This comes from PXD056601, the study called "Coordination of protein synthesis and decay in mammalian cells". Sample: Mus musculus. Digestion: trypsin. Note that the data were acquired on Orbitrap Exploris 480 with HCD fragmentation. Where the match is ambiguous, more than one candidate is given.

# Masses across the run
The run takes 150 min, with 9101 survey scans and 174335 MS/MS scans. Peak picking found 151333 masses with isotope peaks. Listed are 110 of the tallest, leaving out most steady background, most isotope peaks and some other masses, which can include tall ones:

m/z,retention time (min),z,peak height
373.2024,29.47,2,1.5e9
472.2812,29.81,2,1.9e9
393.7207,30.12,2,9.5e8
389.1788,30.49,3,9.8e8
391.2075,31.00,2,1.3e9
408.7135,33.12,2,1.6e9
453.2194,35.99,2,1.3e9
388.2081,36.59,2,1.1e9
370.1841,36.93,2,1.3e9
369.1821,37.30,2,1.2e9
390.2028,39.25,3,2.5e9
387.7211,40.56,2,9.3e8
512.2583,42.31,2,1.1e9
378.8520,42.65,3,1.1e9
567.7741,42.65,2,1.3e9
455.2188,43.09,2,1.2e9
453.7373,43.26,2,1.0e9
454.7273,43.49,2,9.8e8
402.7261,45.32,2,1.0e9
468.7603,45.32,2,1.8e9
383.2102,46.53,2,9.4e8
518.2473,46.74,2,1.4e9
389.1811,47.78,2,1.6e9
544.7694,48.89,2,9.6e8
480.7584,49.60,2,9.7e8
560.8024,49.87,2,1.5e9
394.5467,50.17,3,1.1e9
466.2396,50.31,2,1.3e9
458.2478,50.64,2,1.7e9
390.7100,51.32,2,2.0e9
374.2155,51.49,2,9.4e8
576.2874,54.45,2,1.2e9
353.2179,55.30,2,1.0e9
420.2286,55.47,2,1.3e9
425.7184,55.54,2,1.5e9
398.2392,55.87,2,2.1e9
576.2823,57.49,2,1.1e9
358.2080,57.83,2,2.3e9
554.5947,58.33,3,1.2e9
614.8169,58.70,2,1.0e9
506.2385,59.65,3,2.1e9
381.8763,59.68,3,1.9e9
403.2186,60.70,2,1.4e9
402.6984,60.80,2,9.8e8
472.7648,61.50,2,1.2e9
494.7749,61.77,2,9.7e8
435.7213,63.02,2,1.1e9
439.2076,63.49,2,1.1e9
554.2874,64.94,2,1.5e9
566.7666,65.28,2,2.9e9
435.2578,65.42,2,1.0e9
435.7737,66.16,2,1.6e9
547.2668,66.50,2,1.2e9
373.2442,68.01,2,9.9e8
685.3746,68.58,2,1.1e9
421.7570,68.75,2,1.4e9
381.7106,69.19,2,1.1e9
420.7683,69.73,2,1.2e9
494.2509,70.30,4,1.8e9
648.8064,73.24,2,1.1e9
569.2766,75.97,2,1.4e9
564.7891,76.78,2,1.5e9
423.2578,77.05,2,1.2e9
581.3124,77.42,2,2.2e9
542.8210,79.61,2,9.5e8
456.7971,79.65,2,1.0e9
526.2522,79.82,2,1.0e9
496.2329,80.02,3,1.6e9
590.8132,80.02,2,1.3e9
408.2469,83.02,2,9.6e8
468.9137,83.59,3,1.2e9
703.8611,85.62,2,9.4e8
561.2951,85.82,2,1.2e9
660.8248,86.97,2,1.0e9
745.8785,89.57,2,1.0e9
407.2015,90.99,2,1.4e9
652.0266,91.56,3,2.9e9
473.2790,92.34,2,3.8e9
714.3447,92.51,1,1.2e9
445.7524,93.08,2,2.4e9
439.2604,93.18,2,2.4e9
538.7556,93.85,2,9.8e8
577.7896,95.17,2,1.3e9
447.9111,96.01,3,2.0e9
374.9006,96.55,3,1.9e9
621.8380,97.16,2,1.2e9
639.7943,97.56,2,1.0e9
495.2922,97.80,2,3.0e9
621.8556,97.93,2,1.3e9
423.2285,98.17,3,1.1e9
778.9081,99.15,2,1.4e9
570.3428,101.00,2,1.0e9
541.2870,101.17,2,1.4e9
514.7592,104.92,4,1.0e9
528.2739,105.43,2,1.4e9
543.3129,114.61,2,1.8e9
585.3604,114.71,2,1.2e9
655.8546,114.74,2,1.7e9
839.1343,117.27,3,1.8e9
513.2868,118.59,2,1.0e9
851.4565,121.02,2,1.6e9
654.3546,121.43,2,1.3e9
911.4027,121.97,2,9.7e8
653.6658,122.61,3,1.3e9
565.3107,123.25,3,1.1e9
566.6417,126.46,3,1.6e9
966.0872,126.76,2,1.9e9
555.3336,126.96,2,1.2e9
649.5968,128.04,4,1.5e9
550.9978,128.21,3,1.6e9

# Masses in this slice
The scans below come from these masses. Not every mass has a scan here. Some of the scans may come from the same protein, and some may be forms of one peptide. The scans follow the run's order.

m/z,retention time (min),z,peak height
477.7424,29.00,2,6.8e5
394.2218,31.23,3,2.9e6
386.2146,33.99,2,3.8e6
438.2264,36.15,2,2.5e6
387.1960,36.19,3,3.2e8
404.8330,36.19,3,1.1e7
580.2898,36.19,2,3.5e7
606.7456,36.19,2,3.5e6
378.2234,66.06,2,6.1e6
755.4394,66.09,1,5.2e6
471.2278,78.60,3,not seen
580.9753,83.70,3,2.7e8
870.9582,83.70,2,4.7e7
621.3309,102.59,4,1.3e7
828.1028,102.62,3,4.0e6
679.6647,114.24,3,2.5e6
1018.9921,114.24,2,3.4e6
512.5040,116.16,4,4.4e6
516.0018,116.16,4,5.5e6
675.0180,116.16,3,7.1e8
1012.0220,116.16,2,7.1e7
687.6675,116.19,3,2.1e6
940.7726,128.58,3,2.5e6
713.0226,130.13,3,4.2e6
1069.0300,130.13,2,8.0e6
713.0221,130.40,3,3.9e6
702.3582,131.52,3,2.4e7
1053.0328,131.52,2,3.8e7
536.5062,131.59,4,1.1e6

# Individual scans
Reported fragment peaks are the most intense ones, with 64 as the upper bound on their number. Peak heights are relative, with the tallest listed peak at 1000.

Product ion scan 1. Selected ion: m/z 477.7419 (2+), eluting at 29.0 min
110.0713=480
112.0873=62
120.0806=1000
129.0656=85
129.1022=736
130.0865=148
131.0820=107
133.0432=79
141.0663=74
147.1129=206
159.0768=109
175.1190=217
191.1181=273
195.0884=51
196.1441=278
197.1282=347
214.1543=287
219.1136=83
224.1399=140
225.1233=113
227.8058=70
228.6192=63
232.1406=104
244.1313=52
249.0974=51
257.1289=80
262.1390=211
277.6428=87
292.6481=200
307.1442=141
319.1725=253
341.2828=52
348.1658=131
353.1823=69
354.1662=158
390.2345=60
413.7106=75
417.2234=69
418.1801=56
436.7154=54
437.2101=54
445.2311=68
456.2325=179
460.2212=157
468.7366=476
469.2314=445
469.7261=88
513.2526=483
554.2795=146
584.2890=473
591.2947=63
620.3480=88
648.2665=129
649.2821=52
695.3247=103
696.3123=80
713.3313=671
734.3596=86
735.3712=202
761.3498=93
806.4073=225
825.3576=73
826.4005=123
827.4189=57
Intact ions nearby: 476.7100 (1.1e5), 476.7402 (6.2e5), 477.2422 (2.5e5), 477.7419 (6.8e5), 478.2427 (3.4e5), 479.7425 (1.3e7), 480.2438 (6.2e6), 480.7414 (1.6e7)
Best hit: QLEAGHSGR 99%
Source protein: Dual serine/threonine and tyrosine protein kinase (Dstyk, Q6XUX1)
Peak labels:
H immonium 110.0713
R-NH3 immonium 112.0873
internal-AG 129.0656
y1 175.1190
internal-GH 195.0884
a2 214.1543
b2-H2O 224.1399
b2-NH3 225.1233
y4^2 228.6192
y2 232.1406
y5^2 257.1289
y6^2 292.6481
y3 319.1725
y7-H2O^2 348.1658
b3-H2O 353.1823
b3-NH3 354.1662
y8^2 413.7106
y4 456.2325
parent-H2O^2 468.7366
parent-NH3^2 469.2314
y5 513.2526
y6 584.2890
y7-H2O 695.3247
y7-NH3 696.3123
y7 713.3313

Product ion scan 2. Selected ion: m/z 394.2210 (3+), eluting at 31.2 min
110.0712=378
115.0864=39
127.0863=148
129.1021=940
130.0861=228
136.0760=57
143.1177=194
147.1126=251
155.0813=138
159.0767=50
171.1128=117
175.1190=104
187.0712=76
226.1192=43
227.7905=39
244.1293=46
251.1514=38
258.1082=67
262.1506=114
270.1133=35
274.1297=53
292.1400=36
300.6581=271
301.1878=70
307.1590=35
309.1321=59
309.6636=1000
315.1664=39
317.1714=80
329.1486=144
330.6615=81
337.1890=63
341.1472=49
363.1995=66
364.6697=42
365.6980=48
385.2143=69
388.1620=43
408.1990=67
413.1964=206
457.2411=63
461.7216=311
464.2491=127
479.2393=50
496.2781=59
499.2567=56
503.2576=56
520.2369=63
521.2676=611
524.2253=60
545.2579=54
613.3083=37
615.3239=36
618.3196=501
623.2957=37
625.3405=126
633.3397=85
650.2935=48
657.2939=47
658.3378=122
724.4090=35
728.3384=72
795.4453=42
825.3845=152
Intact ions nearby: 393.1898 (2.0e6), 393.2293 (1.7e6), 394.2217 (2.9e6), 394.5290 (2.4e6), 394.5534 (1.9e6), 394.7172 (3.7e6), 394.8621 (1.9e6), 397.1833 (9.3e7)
Best hit: KDAAAVGNHVAK 90%
Source protein: NEDD8-activating enzyme E1 regulatory subunit (Nae1, Q8VBW6)
Peak labels:
H immonium 110.0712
y1-H2O 129.1021
y1-NH3 130.0861
y1 147.1126
b2-H2O 226.1192
b2 244.1293
b3 315.1664
b5 457.2411
y6 625.3405
y7 724.4090
y8 795.4453

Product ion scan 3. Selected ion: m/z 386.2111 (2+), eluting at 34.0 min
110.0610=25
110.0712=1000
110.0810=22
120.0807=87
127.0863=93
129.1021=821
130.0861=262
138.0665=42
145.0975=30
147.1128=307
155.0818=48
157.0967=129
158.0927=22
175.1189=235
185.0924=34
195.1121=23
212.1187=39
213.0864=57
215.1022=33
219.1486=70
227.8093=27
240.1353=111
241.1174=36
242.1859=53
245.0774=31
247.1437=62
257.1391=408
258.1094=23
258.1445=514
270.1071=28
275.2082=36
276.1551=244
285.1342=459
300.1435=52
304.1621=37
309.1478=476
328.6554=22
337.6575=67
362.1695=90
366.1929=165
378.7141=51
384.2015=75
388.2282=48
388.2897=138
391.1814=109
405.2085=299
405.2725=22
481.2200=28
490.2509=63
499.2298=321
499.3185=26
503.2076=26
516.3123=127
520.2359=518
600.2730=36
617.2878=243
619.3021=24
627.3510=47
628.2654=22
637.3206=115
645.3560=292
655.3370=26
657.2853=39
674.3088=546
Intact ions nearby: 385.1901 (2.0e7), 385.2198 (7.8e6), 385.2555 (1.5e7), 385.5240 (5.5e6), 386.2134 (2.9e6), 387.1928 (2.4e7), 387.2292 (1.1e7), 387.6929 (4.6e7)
Best hit: not identified

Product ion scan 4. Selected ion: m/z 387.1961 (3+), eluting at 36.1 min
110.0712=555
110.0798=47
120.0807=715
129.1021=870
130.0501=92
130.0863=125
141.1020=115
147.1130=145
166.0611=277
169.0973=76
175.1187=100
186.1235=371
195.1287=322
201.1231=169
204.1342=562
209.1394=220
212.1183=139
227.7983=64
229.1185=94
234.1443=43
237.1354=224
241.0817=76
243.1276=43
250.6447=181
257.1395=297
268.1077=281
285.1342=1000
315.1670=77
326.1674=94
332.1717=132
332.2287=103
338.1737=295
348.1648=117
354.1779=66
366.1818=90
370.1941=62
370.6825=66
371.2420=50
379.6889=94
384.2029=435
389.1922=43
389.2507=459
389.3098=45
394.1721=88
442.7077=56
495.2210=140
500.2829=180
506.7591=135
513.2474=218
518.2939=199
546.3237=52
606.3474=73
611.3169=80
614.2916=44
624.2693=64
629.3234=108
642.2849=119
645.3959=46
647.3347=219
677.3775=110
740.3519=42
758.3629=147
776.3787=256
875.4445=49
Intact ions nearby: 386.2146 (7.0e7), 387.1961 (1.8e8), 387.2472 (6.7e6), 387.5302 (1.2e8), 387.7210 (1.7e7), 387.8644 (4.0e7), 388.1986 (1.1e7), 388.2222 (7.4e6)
Best hit: FHVEEEGKGK 99%
Source protein: Phosphoglycerate kinase 1 (Pgk1, P09411) (or a close relative)
Peak labels:
H immonium 110.0712
F immonium 120.0807
y1-H2O 129.1021
y1-NH3 130.0863
y1 147.1130
y2-H2O 186.1235
y4^2 195.1287
internal-VE-CO 201.1231
y2 204.1342
internal-HV-CO 209.1394
internal-VE 229.1185
internal-HV 237.1354
y5-H2O^2 250.6447
a2 257.1395
b2 285.1342
y6-H2O^2 315.1670
y3 332.2287
y9^3 338.1737
y4-H2O 371.2420
y7-H2O^2 379.6889
b3 384.2029
y4 389.2507
internal-HVEE 495.2210
y5-H2O 500.2829
y9^2 506.7591
b4 513.2474
y5 518.2939
a5 614.2916
y6-H2O 629.3234
b5 642.2849
y6 647.3347
y7-H2O 758.3629
y7 776.3787
y8 875.4445

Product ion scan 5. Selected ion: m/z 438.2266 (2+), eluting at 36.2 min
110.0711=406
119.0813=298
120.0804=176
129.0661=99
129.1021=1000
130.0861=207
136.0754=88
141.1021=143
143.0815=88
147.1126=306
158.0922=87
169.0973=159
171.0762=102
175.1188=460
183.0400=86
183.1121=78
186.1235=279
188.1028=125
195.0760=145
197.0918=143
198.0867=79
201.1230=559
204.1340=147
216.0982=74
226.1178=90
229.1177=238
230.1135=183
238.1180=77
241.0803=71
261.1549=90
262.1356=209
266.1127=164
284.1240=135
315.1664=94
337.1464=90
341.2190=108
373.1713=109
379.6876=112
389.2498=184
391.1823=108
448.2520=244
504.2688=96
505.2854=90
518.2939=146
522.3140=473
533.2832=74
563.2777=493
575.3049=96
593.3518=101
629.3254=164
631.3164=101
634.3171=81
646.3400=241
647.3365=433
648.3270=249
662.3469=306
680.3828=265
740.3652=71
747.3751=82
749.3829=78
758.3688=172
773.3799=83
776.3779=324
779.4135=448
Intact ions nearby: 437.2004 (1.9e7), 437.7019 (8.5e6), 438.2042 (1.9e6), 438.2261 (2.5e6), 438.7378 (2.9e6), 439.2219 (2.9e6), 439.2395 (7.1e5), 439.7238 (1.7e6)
Compared with scan 4, this peptide measures about 284.13 Da lighter. Recurring here: that scan's y1, y2, y4, y5, y6 and y7. Shifted by that mass: that scan's b4 to 229.1177 (b2 here).
Best hit: VEEEGKGK 99%
Source protein: Phosphoglycerate kinase 1 (Pgk1, P09411) (or a close relative)
Peak labels:
y1-H2O 129.1021
y1-NH3 130.0861
y1 147.1126
y2-H2O 186.1235
a2 201.1230
y2 204.1340
b2 229.1177
y6-H2O^2 315.1664
y7-H2O^2 379.6876
y4 389.2498
y5 518.2939
y6-H2O 629.3254
y6 647.3365
y7-H2O 758.3688
y7 776.3779

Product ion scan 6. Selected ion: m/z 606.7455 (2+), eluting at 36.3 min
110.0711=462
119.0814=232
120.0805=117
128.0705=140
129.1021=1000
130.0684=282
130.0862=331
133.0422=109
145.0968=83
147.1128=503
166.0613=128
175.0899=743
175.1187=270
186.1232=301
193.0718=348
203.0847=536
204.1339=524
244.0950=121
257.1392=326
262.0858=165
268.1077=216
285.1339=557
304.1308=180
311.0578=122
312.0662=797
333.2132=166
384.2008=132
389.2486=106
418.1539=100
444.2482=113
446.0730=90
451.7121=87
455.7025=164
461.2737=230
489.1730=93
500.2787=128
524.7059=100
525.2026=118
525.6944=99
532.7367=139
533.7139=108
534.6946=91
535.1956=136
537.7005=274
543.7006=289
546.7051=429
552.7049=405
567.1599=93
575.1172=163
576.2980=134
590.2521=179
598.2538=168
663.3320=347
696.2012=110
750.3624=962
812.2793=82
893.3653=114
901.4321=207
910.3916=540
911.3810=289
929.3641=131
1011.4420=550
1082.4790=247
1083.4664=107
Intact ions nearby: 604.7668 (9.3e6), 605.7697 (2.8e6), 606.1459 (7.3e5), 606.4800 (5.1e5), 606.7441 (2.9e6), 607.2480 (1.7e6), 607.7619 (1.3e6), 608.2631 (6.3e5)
Compared with scan 4, the neutral mass is about 52.91 Da heavier. Recurring here: that scan's b2, b3, y1, y2 and y4.
Best hit: FHVEEEGKGK with an iron(III) ion in place of three protons (+52.911 Da); the site is not settled 90%
Source protein: Phosphoglycerate kinase 1 (Pgk1, P09411) (or a close relative)
Peak labels:
H immonium 110.0711
F immonium 120.0805
y1-H2O 129.1021
y1-NH3 130.0862
y1 147.1128
y2-H2O 186.1232
y2 204.1339
a2 257.1392
b2 285.1339
b3 384.2008
y4 389.2486
y5-H2O 500.2787
y9-NH3^2 524.7059
y9-NH3^2 13C 525.2026

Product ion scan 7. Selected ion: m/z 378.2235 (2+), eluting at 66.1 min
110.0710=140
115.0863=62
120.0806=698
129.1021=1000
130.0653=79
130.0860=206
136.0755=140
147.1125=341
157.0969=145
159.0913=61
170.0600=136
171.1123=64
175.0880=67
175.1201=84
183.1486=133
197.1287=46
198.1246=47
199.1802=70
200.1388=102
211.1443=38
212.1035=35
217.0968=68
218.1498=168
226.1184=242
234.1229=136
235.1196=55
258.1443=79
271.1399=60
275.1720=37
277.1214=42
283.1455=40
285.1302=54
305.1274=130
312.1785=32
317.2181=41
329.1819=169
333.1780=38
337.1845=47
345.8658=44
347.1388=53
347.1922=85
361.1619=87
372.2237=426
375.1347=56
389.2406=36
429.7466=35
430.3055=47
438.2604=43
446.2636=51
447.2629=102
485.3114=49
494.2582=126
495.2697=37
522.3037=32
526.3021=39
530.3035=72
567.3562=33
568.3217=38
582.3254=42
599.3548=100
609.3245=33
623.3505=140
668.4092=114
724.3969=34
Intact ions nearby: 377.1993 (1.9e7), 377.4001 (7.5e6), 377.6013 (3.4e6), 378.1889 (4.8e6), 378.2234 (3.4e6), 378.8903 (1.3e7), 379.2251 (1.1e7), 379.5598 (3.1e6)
Best hit: GVNLPQK 98%
Source protein: Phosphoglycerate kinase 1 (Pgk1, P09411) (or a close relative)
Peak labels:
a2 129.1021
y1-NH3 130.0860
y1 147.1125
b2 157.0969
y2-NH3 258.1443
b3 271.1399
y2 275.1720
y3 372.2237
y4 485.3114
y5-NH3 582.3254
y5 599.3548

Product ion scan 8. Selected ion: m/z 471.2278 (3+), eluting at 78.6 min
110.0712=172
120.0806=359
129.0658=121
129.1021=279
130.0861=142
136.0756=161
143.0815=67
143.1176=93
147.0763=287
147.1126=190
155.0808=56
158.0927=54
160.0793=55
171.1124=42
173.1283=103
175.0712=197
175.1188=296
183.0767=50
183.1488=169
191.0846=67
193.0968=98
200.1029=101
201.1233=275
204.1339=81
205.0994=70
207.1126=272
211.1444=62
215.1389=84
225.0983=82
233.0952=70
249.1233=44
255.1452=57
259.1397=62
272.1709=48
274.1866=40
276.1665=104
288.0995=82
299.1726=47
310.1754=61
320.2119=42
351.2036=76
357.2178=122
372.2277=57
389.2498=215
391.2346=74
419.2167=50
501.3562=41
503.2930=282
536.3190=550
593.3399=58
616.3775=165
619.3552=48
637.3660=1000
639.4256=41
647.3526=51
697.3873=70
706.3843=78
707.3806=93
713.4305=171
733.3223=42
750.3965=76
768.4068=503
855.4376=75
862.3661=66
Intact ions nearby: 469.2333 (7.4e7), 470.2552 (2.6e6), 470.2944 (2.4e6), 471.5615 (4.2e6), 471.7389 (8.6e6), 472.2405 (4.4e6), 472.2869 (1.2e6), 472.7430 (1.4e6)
Best hit: EALTC[Carbamidomethyl]MGQNFLK 70%; or other 30%
Source protein: unspecific monooxygenase (Cyp2j8, G3UZ38), if the peptide is right
Peak labels:
F immonium 120.0806
y1-H2O 129.1021
y1-NH3 130.0861
y1 147.1126
b2-H2O 183.0767
y3^2 204.1339
y7^2 419.2167
y6 706.3843
Probable co-eluting peptide: SSMTFLTR (2+, m/z 471.74): b2 175.0712, y1 175.1188, y2 276.1665, y3 389.2498, y4 536.3190, y5 637.3660, y6 768.4068, y7 855.4376

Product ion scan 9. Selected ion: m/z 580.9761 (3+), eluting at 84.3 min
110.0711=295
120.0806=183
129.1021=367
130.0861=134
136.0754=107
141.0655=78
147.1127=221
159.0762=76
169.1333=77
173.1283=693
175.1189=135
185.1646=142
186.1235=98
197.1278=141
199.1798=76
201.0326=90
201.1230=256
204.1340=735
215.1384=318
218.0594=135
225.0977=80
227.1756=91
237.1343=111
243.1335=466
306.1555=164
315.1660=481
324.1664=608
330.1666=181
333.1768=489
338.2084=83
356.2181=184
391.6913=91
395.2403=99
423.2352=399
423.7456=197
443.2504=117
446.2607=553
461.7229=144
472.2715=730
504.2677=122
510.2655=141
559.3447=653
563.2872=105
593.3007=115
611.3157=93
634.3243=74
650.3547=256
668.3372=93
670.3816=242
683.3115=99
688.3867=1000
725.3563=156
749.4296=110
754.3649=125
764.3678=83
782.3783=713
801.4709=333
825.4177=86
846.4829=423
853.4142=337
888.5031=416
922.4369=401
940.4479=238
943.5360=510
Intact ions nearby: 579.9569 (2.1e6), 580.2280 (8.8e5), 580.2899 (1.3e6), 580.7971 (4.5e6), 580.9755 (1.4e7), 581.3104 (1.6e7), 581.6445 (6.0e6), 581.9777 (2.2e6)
Best hit: VSHVSTGGGASLELLEGK 99%
Source protein: Phosphoglycerate kinase 1 (Pgk1, P09411) (or a close relative)
Peak labels:
H immonium 110.0711
y1-H2O 129.1021
y1-NH3 130.0861
internal-TG-H2O 141.0655
y1 147.1127
internal-TG 159.0762
internal-SL-CO 173.1283
y2-H2O 186.1235
internal-LL-CO 199.1798
internal-SL 201.1230
y2 204.1340
internal-LE-CO 215.1384
internal-SH 225.0977
internal-LL 227.1756
internal-HV 237.1343
internal-LE 243.1335
y3-H2O 315.1660
b3 324.1664
internal-SLE 330.1666
y3 333.1768
internal-LEL-H2O 338.2084
internal-LEL 356.2181
b9^2 391.6913
a4 395.2403
b4 423.2352
internal-SLEL 443.2504
y4 446.2607
b11-H2O^2 461.7229
b5 510.2655
y5 559.3447
b6-H2O 593.3007
b6 611.3157
b7 668.3372
y6-H2O 670.3816
y6 688.3867
b8 725.3563
b9-H2O 764.3678
b9 782.3783
y7 801.4709
a10 825.4177
b10 853.4142
y8 888.5031
b11-H2O 922.4369
b11 940.4479

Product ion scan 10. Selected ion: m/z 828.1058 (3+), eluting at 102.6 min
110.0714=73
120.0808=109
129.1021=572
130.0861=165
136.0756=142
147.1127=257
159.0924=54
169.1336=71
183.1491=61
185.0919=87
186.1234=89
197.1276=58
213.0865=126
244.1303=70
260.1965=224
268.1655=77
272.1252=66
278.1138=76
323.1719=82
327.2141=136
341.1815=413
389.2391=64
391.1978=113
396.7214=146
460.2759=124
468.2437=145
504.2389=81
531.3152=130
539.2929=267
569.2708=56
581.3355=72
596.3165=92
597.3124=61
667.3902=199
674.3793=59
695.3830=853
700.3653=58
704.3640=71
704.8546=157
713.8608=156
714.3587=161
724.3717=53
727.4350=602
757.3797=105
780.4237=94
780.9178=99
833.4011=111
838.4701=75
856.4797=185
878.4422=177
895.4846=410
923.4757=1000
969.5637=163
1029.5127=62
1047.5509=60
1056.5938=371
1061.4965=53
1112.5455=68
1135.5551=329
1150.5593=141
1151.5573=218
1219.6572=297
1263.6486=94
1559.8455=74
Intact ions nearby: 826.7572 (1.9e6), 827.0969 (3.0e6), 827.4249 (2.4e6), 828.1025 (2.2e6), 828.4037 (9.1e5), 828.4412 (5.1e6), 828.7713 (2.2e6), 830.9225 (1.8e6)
Best hit: LGRPDGVPMPDKYSLEPVAAELK 99%
Source protein: Phosphoglycerate kinase 1 (Pgk1, P09411)
Peak labels:
y1-H2O 129.1021
y1-NH3 130.0861
Y immonium 136.0756
y1 147.1127
internal-VP-CO 169.1336
internal-PD-CO 185.0919
internal-VP 197.1276
internal-PD 213.0865
internal-DK 244.1303
y2 260.1965
internal-PVA 268.1655
internal-DGV 272.1252
b3 327.2141
internal-PDK 341.1815
y3 389.2391
b8^2 396.7214
y4 460.2759
internal-PVAAE 468.2437
y5 531.3152
b5 539.2929
b6 596.3165
a7 667.3902
y12^2 674.3793
b7 695.3830
internal-PDKYSL 704.3640
b13-H2O^2 704.8546
b13^2 713.8608
b13^2 13C 714.3587
y7 727.4350
b14^2 757.3797
y14^2 780.4237
y8-H2O 838.4701
y8 856.4797
b16^2 878.4422
a9 895.4846
b9 923.4757
y9 969.5637
y10 1056.5938
b11 1135.5551
y11 1219.6572
b12 1263.6486
y14 1559.8455

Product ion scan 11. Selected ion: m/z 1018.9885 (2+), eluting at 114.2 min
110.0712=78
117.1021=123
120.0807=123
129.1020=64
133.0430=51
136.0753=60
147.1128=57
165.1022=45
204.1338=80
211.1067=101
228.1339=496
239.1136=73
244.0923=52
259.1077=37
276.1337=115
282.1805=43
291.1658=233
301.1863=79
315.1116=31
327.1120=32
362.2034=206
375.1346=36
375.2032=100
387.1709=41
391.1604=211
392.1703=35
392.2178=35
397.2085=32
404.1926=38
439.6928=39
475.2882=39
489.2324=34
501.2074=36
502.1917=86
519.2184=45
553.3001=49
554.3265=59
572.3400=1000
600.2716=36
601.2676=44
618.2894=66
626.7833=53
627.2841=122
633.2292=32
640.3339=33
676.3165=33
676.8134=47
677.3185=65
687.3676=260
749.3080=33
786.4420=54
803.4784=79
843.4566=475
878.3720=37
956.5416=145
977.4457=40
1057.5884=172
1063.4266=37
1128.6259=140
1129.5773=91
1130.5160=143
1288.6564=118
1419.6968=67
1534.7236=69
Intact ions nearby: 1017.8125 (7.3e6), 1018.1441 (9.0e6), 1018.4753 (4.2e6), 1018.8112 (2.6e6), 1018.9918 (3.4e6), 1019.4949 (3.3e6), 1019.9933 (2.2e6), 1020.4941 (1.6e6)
Best hit: VQFQDMC[Carbamidomethyl]ATIGVDPLASGK 99%
Source protein: Vacuolar-sorting protein SNF8 (Snf8, Q9CZ28)
Peak labels:
F immonium 120.0807
y1-H2O 129.1020
C(cam) immonium 133.0430
y1 147.1128
y2 204.1338
b2-NH3 211.1067
b2 228.1339
internal-QD 244.0923
internal-QF 276.1337
internal-PLA 282.1805
y3 291.1658
y4 362.2034
internal-QDM 375.1346
b3 375.2032
internal-FQD 391.1604
internal-DPLA 397.2085
internal-QFQ 404.1926
y5 475.2882
internal-QFQD 519.2184
y6-H2O 554.3265
y6 572.3400
b5-H2O 600.2716
b5-NH3 601.2676
b5 618.2894
y7 687.3676
y8 786.4420
y9 843.4566
y10 956.5416
y11 1057.5884
b9-H2O 1063.4266
y12 1128.6259
y13 1288.6564
y14 1419.6968
y15 1534.7236

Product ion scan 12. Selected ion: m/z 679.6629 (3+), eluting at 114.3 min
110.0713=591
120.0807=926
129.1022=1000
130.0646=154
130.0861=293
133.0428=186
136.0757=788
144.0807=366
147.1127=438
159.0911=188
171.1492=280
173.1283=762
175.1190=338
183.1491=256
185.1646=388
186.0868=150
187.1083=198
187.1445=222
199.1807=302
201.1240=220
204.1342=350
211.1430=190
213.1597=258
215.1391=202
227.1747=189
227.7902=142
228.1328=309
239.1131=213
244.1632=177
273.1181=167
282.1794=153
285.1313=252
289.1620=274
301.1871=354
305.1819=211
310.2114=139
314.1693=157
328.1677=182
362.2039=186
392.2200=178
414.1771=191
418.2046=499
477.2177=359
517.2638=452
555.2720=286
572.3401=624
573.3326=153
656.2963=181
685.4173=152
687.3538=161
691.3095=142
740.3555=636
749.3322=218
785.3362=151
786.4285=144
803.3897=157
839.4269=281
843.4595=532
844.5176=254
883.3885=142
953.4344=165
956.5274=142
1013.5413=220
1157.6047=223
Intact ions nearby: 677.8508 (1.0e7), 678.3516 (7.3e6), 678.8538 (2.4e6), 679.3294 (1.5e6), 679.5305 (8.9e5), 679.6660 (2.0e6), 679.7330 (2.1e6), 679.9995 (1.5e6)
Same neutral mass as scan 11, at another charge and at about the same time. The peaks in common include that scan's y1, y2, y4, y6, y7, y8, y9 and y10.
Best hit: VQFQDMC[Carbamidomethyl]ATIGVDPLASGK 99%
Source protein: Vacuolar-sorting protein SNF8 (Snf8, Q9CZ28)
Peak labels:
F immonium 120.0807
y1-H2O 129.1022
y1-NH3 130.0861
C(cam) immonium 133.0428
y1 147.1127
y2-NH3 187.1083
y2 204.1342
b2 228.1328
internal-PLA 282.1794
y4 362.2039
y6 572.3401
y7 687.3538
b6 749.3322
y8 786.4285
y9 843.4595
y10 956.5274
Probable co-eluting peptide: FHEFHSPALEDADFDNKPMVLLVGQYSTGK (5+, m/z 679.33): y3 305.1819, b3 414.1771, y7 740.3555, b6 785.3362, y8 839.4269

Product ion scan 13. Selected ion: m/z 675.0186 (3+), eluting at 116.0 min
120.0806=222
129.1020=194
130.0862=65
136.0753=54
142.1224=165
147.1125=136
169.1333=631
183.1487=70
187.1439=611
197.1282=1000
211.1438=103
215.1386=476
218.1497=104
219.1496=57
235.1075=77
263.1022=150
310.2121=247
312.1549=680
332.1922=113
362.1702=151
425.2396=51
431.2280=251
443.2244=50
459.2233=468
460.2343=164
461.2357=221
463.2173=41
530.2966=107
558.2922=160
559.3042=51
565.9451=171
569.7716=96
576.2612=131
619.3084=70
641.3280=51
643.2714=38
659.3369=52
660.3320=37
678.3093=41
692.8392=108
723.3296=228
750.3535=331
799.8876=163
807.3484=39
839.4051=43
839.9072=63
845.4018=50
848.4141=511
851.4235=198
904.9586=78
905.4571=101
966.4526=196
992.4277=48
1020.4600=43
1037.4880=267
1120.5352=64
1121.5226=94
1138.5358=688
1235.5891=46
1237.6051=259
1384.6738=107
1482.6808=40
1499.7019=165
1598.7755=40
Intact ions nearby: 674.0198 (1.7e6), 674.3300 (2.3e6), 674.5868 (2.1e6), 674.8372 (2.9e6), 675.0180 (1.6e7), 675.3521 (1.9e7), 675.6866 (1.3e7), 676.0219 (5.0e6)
Best hit: ITLPVDFVTADKFDENAK 99%
Source protein: Phosphoglycerate kinase 1 (Pgk1, P09411)
Peak labels:
F immonium 120.0806
y1-H2O 129.1020
y1-NH3 130.0862
y1 147.1125
internal-LP-CO 183.1487
a2 187.1439
b2-H2O 197.1282
internal-LP 211.1438
b2 215.1386
y2 218.1497
internal-DF-CO 235.1075
internal-DF 263.1022
b3-H2O 310.2121
internal-PVD 312.1549
y3 332.1922
y6^2 362.1702
internal-LPVD 425.2396
y4-H2O 443.2244
internal-PVDF 459.2233
y4 461.2357
internal-DFVT 463.2173
internal-PVDFV 558.2922
y15^3 565.9451
y10^2 569.7716
y5 576.2612
y11^2 619.3084
internal-PVDFVT 659.3369
y12^2 692.8392
y6 723.3296
y13^2 750.3535
y14^2 799.8876
y15-H2O^2 839.4051
y15-NH3^2 839.9072
y15^2 848.4141
y7 851.4235
y16^2 904.9586
y16^2 13C 905.4571
y8 966.4526
y9-NH3 1020.4600
y9 1037.4880
y10-H2O 1120.5352
y10 1138.5358
y11 1237.6051
y12 1384.6738
y13-NH3 1482.6808
y13 1499.7019
y14 1598.7755

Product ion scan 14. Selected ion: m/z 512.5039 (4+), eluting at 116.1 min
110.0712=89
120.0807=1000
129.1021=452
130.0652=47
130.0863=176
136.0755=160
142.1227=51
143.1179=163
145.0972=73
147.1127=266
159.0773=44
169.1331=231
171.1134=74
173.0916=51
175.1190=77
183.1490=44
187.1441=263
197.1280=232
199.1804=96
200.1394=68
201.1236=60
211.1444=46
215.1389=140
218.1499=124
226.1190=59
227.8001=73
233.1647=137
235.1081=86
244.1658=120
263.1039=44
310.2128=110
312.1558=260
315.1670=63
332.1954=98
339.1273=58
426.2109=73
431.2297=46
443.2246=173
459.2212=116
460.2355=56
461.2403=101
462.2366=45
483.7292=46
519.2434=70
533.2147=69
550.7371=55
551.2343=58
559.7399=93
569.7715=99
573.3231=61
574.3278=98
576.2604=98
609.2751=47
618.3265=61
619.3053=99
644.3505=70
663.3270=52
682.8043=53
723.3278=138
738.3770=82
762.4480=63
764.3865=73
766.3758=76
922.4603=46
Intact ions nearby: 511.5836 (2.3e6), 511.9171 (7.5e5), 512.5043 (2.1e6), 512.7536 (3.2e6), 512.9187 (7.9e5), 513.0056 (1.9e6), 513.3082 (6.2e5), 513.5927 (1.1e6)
Against scan 13, this peptide measures about 23.95 Da heavier. Recurring here: scan 13's y1, y2, y3, y4, y5, y6, y10^2 and y11^2.
Best hit: ITLPVDFVTADKFDENAK, carrying an aluminium ion in place of three protons (+23.958 Da) at an undetermined site 90%
Source protein: Phosphoglycerate kinase 1 (Pgk1, P09411)
Peak labels:
F immonium 120.0807
y1-H2O 129.1021
y1-NH3 130.0863
internal-TA-CO 145.0972
y1 147.1127
internal-TA 173.0916
internal-LP-CO 183.1490
a2 187.1441
b2-H2O 197.1280
y2-H2O 200.1394
y2-NH3 201.1236
internal-LP 211.1444
b2 215.1389
y2 218.1499
internal-FD-CO 235.1081
internal-FD 263.1039
b3-H2O 310.2128
y3-NH3 315.1670
y3 332.1954
y7^2 426.2109
y4-H2O 443.2246
y4 461.2403
internal-ADKF 462.2366
y8^2 483.7292
y9^2 519.2434
y10^2 569.7715
y5 576.2604
y11^2 619.3053
b6 663.3270
y6 723.3278

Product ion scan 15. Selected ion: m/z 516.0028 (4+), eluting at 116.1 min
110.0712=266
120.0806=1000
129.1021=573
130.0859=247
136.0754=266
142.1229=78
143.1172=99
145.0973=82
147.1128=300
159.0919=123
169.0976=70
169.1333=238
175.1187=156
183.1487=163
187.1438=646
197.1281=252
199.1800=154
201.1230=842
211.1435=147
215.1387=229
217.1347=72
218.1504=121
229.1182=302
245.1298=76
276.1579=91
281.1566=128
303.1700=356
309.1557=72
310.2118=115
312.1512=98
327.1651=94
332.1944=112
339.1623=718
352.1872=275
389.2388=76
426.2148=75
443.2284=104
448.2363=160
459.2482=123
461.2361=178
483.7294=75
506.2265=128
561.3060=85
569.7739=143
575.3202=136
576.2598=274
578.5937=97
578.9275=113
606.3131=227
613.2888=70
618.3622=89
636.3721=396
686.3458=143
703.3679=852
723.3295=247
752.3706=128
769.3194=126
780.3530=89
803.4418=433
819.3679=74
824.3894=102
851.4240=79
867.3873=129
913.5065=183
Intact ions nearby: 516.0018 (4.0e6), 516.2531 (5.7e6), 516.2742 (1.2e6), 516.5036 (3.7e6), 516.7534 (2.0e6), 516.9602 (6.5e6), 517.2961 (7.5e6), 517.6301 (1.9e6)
Against scan 13, this peptide measures about 37.95 Da heavier. Shared peaks include that scan's y1, y2, y3, y4, y5, y6, y7 and y10^2. Shifted by that mass, divided by the ion's charge: scan 13's y13^2 to 769.3194, y15^2 to 867.3873, y15^3 to 578.5937.
Best hit: ITLPVDFVTADKFDENAK, carrying a potassium ion in place of a proton (+37.956 Da) at an undetermined site 90%
Source protein: Phosphoglycerate kinase 1 (Pgk1, P09411)
Peak labels:
F immonium 120.0806
y1-H2O 129.1021
y1-NH3 130.0859
y1 147.1128
internal-LP-CO 183.1487
a2 187.1438
b2-H2O 197.1281
y2-NH3 201.1230
internal-LP 211.1435
b2 215.1387
y2 218.1504
b3-H2O 310.2118
y3 332.1944
y7^2 426.2148
y4-H2O 443.2284
y4 461.2361
y8^2 483.7294
internal-DKFD 506.2265
y10^2 569.7739
y5 576.2598
y15^3 578.5937
y15^3 13C 578.9275
y6 723.3295
y13^2 769.3194
b7 824.3894
y7 851.4240
y15^2 867.3873

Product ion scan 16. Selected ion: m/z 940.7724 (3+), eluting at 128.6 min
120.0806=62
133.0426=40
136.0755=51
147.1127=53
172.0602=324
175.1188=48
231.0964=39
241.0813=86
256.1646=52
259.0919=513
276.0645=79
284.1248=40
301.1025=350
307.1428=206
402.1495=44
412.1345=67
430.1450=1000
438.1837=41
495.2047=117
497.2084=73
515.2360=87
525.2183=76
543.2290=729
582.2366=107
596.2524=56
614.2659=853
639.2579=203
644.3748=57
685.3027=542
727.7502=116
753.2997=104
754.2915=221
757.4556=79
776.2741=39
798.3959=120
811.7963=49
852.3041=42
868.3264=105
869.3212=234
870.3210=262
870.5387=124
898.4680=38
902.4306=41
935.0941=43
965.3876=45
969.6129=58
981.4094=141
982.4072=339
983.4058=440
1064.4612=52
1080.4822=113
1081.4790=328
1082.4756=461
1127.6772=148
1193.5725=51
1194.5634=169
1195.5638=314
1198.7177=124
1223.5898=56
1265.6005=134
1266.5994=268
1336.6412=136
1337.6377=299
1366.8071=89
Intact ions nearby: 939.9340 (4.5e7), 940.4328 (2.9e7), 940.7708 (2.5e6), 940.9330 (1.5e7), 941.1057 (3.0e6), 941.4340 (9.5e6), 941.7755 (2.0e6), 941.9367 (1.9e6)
Best hit: DC[Carbamidomethyl]VGPEVENAC[Carbamidomethyl]ANPAAGTVILLENLR with a potassium ion in place of a proton (+37.956 Da) (unlocalised) 40%; or other 60%
Source protein: Phosphoglycerate kinase 1 (Pgk1, P09411), if the peptide is right
Peak labels:
C(cam) immonium 133.0426
y1 175.1188
b2 276.0645
y5 644.3748
y6 757.4556
y7 870.5387
y25^3 902.4306
parent-NH3^3 935.0941
y8 969.6129
y10 1127.6772
y11 1198.7177
y23^2 1223.5898
y13 1366.8071

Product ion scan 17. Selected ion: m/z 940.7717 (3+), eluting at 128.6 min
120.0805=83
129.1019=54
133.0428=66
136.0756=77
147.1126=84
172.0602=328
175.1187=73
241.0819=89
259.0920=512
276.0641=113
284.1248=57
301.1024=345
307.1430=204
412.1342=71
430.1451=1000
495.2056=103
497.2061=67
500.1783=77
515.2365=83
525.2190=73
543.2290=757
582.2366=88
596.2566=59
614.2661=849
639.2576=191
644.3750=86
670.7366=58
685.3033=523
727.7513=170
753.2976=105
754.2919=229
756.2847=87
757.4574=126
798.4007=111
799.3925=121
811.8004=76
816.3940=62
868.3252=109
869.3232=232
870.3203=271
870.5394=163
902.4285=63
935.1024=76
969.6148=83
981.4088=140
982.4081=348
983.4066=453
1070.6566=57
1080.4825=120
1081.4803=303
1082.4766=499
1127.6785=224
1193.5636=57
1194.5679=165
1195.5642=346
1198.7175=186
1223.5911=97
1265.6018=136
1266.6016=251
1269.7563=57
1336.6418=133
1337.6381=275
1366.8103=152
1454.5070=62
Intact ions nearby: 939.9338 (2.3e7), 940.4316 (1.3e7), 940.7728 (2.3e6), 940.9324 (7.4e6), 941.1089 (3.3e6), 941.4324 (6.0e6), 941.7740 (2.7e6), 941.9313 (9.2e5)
Best hit: DC[Carbamidomethyl]VGPEVENAC[Carbamidomethyl]ANPAAGTVILLENLR + a potassium ion in place of a proton (+37.956 Da) (site open) 40%; or other 60%
Source protein: Phosphoglycerate kinase 1 (Pgk1, P09411), if the peptide is right
Peak labels:
C(cam) immonium 133.0428
y1 175.1187
b2 276.0641
y5 644.3750
y6 757.4574
y7 870.5394
y25^3 902.4285
parent-NH3^3 935.1024
y8 969.6148
y9 1070.6566
y10 1127.6785
y11 1198.7175
y23^2 1223.5911
y12 1269.7563
y13 1366.8103
b13 1454.5070

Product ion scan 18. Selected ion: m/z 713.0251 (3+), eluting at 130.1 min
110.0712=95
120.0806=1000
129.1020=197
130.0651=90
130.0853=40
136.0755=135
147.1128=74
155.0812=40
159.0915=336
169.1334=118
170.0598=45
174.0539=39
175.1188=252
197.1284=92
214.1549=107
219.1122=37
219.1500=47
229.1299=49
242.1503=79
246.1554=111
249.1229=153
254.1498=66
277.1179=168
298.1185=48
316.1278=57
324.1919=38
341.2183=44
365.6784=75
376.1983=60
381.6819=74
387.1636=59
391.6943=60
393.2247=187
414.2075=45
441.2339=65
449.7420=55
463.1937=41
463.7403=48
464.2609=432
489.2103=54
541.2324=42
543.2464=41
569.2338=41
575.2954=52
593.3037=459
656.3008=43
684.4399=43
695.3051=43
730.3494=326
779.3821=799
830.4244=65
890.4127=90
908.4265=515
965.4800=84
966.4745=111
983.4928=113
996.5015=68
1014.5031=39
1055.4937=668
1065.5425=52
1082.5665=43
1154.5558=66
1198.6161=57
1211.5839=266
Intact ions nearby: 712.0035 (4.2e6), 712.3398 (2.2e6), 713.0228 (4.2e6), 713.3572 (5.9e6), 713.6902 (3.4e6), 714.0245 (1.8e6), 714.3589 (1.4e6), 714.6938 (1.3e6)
Best hit: QIVW[Dioxidation]NGPVGVFEWEAFAR 85%; or other 15%
Source protein: Phosphoglycerate kinase 1 (Pgk1, P09411)
Peak labels:
F immonium 120.0806
internal-GP 155.0812
W immonium 159.0915
internal-PV-CO 169.1334
y1 175.1188
internal-PV 197.1284
a2 214.1549
internal-AF 219.1122
y2-NH3 229.1299
b2 242.1503
y2 246.1554
internal-FE-CO 249.1229
internal-GPV 254.1498
internal-FE 277.1179
internal-EW-H2O 298.1185
internal-EW 316.1278
b3-NH3 324.1919
b3 341.2183
y3-NH3 376.1983
y6-NH3^2 381.6819
internal-WEA 387.1636
y3 393.2247
internal-FEW 463.1937
y4 464.2609
internal-VW[Dioxidation]NG 489.2103
y5-H2O 575.2954
y5 593.3037
b5-NH3 656.3008
b6 730.3494
y6 779.3821
y7-H2O 890.4127
y7 908.4265
b9-H2O 965.4800
b9-NH3 966.4745
b9 983.4928
y8 1055.4937
b10-NH3 1065.5425
b10 1082.5665
y9 1154.5558
y10 1211.5839

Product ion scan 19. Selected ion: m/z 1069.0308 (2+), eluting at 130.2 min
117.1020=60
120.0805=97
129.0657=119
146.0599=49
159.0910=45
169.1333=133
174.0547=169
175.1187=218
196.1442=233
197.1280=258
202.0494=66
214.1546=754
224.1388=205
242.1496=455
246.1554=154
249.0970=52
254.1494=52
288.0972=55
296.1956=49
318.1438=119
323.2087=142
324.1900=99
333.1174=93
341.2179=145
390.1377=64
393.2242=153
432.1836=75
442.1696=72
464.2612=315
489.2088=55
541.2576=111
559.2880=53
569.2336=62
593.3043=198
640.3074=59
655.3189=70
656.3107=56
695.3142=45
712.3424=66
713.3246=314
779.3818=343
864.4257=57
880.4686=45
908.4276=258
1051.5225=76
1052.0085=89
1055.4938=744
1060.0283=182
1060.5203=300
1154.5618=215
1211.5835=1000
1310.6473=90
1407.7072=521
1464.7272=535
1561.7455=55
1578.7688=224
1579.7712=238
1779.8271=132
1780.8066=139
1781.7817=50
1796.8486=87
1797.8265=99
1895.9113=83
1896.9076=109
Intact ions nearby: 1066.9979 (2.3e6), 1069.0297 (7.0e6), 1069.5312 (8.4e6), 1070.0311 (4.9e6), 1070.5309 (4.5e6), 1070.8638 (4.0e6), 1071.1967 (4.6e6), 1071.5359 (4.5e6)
Same neutral mass as scan 18, at another charge and at about the same time. The peaks in common include scan 18's y3, y4, y5, y6, y7, y8, y9 and y10.
Best hit: QIVW[Dioxidation]NGPVGVFEWEAFAR 90%
Source protein: Phosphoglycerate kinase 1 (Pgk1, P09411)
Peak labels:
F immonium 120.0805
W immonium 159.0910
internal-PV-CO 169.1333
y1 175.1187
internal-PV 197.1280
a2 214.1546
b2-H2O 224.1388
b2 242.1496
y2 246.1554
internal-GPV 254.1494
internal-VW[Dioxidation] 318.1438
b3-H2O 323.2087
b3-NH3 324.1900
internal-W[Dioxidation]N 333.1174
b3 341.2179
internal-W[Dioxidation]NG 390.1377
y3 393.2242
y4 464.2612
internal-VW[Dioxidation]NG 489.2088
b4 559.2880
y5 593.3043
b5-H2O 655.3189
b6-H2O 712.3424
b6-NH3 713.3246
y6 779.3818
y7 908.4276
y8 1055.4938
parent-H2O^2 1060.0283
parent-NH3^2 1060.5203
y9 1154.5618
y10 1211.5835
y11 1310.6473
y12 1407.7072
y13 1464.7272
y14-NH3 1561.7455
y14 1578.7688
y14 13C 1579.7712
y15 1796.8486
y16 1895.9113
y16 13C 1896.9076

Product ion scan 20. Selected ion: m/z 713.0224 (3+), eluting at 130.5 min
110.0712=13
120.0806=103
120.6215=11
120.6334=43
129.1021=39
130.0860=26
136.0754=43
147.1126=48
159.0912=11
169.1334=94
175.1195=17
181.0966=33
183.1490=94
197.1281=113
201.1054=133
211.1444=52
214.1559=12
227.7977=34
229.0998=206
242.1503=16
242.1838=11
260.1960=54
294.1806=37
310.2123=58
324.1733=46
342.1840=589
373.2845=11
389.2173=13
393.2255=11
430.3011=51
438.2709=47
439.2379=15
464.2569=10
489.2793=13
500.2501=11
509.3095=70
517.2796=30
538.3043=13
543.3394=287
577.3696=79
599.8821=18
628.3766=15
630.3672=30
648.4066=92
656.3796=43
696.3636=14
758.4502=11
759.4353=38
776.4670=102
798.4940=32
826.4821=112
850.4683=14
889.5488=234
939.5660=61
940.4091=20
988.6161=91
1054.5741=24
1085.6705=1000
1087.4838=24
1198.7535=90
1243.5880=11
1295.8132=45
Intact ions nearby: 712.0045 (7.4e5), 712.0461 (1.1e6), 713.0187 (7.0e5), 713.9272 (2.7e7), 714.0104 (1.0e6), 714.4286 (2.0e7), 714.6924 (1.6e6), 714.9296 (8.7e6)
Best hit: QIVWNGPVGVFEW[Dioxidation]EAFAR 40%; or other 60%
Source protein: Phosphoglycerate kinase 1 (Pgk1, P09411), if the peptide is right
Peak labels:
F immonium 120.0806
W immonium 159.0912
y1 175.1195
a2 214.1559
b2 242.1503
y3 393.2255
y4 464.2569
y7 940.4091
y8 1087.4838
y10 1243.5880

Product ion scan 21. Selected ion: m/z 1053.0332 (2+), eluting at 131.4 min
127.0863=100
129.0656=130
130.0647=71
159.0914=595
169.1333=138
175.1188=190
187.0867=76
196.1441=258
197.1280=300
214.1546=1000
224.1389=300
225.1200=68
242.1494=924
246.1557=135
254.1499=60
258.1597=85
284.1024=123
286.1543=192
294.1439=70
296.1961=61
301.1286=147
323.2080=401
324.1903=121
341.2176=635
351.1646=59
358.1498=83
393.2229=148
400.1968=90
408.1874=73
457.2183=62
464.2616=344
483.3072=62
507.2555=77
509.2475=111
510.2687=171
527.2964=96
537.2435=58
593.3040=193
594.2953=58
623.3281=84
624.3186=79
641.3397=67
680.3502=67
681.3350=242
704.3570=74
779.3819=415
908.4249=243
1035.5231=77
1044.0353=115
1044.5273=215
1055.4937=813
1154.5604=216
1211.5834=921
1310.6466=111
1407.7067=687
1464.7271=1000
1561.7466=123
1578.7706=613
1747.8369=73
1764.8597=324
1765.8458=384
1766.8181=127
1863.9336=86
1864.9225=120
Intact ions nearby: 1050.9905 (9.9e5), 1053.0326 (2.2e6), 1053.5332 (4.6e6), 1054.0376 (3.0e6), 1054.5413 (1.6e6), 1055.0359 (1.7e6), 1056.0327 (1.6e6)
Compared with scan 19, the neutral mass is about 32.00 Da lighter. Shared peaks include scan 19's y7, y8, y9, y10, y11, y12, y13 and y14. Moved by the same mass: that scan's b4 to 527.2964, y15 to 1764.8597.
Best hit: QIVWNGPVGVFEWEAFAR 99%
Source protein: Phosphoglycerate kinase 1 (Pgk1, P09411)
Peak labels:
W immonium 159.0914
internal-PV-CO 169.1333
y1 175.1188
internal-PV 197.1280
a2 214.1546
b2-H2O 224.1389
b2-NH3 225.1200
b2 242.1494
y2 246.1557
internal-GPV 254.1499
internal-VW-CO 258.1597
internal-VW 286.1543
internal-WN 301.1286
b3-H2O 323.2080
b3-NH3 324.1903
b3 341.2176
internal-WNG 358.1498
y3 393.2229
internal-VWN 400.1968
internal-VWNG 457.2183
y4 464.2616
b4-NH3 510.2687
b4 527.2964
y5 593.3040
b5-H2O 623.3281
b5-NH3 624.3186
b5 641.3397
b6-H2O 680.3502
b6-NH3 681.3350
y12^2 704.3570
y6 779.3819
y7 908.4249
parent-H2O^2 1044.0353
parent-NH3^2 1044.5273
y8 1055.4937
y9 1154.5604
y10 1211.5834
y11 1310.6466
y12 1407.7067
y13 1464.7271
y14-NH3 1561.7466
y14 1578.7706
y15 1764.8597

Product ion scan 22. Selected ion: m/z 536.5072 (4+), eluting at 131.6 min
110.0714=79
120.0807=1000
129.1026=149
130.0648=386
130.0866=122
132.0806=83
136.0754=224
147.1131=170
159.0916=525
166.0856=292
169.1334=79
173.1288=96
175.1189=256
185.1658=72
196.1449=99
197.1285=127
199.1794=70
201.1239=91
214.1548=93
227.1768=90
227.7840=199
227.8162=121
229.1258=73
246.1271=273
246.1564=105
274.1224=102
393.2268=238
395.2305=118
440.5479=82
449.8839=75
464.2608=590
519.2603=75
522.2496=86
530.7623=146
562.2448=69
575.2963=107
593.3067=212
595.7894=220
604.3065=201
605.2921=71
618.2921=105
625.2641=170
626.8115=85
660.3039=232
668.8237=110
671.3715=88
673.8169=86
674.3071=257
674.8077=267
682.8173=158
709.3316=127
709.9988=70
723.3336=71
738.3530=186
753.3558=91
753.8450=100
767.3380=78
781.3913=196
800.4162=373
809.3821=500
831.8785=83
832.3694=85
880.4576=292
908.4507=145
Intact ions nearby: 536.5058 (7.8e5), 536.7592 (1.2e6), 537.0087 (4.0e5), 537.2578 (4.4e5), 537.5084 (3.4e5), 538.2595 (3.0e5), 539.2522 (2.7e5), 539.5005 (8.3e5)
Best hit: QIVWNGPVGVFEWEAFAR with a calcium ion in place of two protons (+37.947 Da); the site is not settled 40%; or other 60%
Source protein: Phosphoglycerate kinase 1 (Pgk1, P09411), if the peptide is right
Peak labels:
F immonium 120.0807
W immonium 159.0916
y1 175.1189
a2 214.1548
y2-NH3 229.1258
y2 246.1564
y3 393.2268
y4 464.2608
y5-H2O 575.2963
y5 593.3067
y10^2 625.2641
y11^2 674.8077
y12^2 723.3336

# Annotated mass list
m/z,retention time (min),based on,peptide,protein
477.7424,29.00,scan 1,QLEAGHSGR,Dstyk
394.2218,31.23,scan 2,KDAAAVGNHVAK,Nae1
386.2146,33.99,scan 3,not assigned,-
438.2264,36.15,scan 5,VEEEGKGK,Pgk1 (or a close relative)
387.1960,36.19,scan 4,FHVEEEGKGK,Pgk1 (or a close relative)
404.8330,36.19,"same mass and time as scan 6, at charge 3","FHVEEEGKGK plus an iron(III) ion in place of three protons (+52.911 Da), site not determined",Pgk1 (or a close relative)
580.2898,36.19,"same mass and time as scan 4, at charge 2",FHVEEEGKGK,Pgk1 (or a close relative)
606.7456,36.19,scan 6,FHVEEEGKGK + an iron(III) ion in place of three protons (+52.911 Da) (site open),Pgk1 (or a close relative)
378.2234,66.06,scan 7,GVNLPQK,Pgk1 (or a close relative)
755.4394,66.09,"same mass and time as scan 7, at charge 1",GVNLPQK,Pgk1 (or a close relative)
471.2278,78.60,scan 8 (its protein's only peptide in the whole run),EALTC[Carbamidomethyl]MGQNFLK (uncertain),"Cyp2j8, if the peptide is right (rests on one peptide)"
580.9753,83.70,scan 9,VSHVSTGGGASLELLEGK,Pgk1 (or a close relative)
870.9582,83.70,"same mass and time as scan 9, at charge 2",VSHVSTGGGASLELLEGK,Pgk1 (or a close relative)
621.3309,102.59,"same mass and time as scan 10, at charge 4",LGRPDGVPMPDKYSLEPVAAELK,Pgk1
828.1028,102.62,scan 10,LGRPDGVPMPDKYSLEPVAAELK,Pgk1
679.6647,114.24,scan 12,VQFQDMC[Carbamidomethyl]ATIGVDPLASGK,Snf8
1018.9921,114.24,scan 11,VQFQDMC[Carbamidomethyl]ATIGVDPLASGK,Snf8
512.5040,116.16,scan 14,"ITLPVDFVTADKFDENAK, carrying an aluminium ion in place of three protons (+23.958 Da) at an undetermined site",Pgk1
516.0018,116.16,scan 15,"ITLPVDFVTADKFDENAK, carrying a potassium ion in place of a proton (+37.956 Da) at an undetermined site",Pgk1
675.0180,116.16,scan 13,ITLPVDFVTADKFDENAK,Pgk1
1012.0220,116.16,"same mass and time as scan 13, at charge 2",ITLPVDFVTADKFDENAK,Pgk1
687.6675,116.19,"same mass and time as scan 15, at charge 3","ITLPVDFVTADKFDENAK plus a potassium ion in place of a proton (+37.956 Da), site not determined",Pgk1
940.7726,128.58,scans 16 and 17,DC[Carbamidomethyl]VGPEVENAC[Carbamidomethyl]ANPAAGTVILLENLR + a potassium ion in place of a proton (+37.956 Da) (site open) (only a guess),"Pgk1, if the peptide is right"
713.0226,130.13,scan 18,QIVW[Dioxidation]NGPVGVFEWEAFAR,Pgk1
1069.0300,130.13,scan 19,QIVW[Dioxidation]NGPVGVFEWEAFAR,Pgk1
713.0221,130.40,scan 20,QIVWNGPVGVFEW[Dioxidation]EAFAR (only a guess),"Pgk1, if the peptide is right"
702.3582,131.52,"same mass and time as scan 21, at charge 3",QIVWNGPVGVFEWEAFAR,Pgk1
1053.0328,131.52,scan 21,QIVWNGPVGVFEWEAFAR,Pgk1
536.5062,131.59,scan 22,QIVWNGPVGVFEWEAFAR + a calcium ion in place of two protons (+37.947 Da) (site open) (only a guess),"Pgk1, if the peptide is right"

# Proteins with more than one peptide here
- Scans 4, 5, 6, 7, 9, 10, 13, 14, 15, 18, 19 and 21: 7 peptides of Phosphoglycerate kinase 1 (Pgk1, P09411). These scans cover residues 64-86, 124-133, 178-184, 280-297, 333-350 and 389-406 of its 417 residues. 4 of the peptides could also come from a close relative. Scans 16, 17, 20 and 22 may belong here too.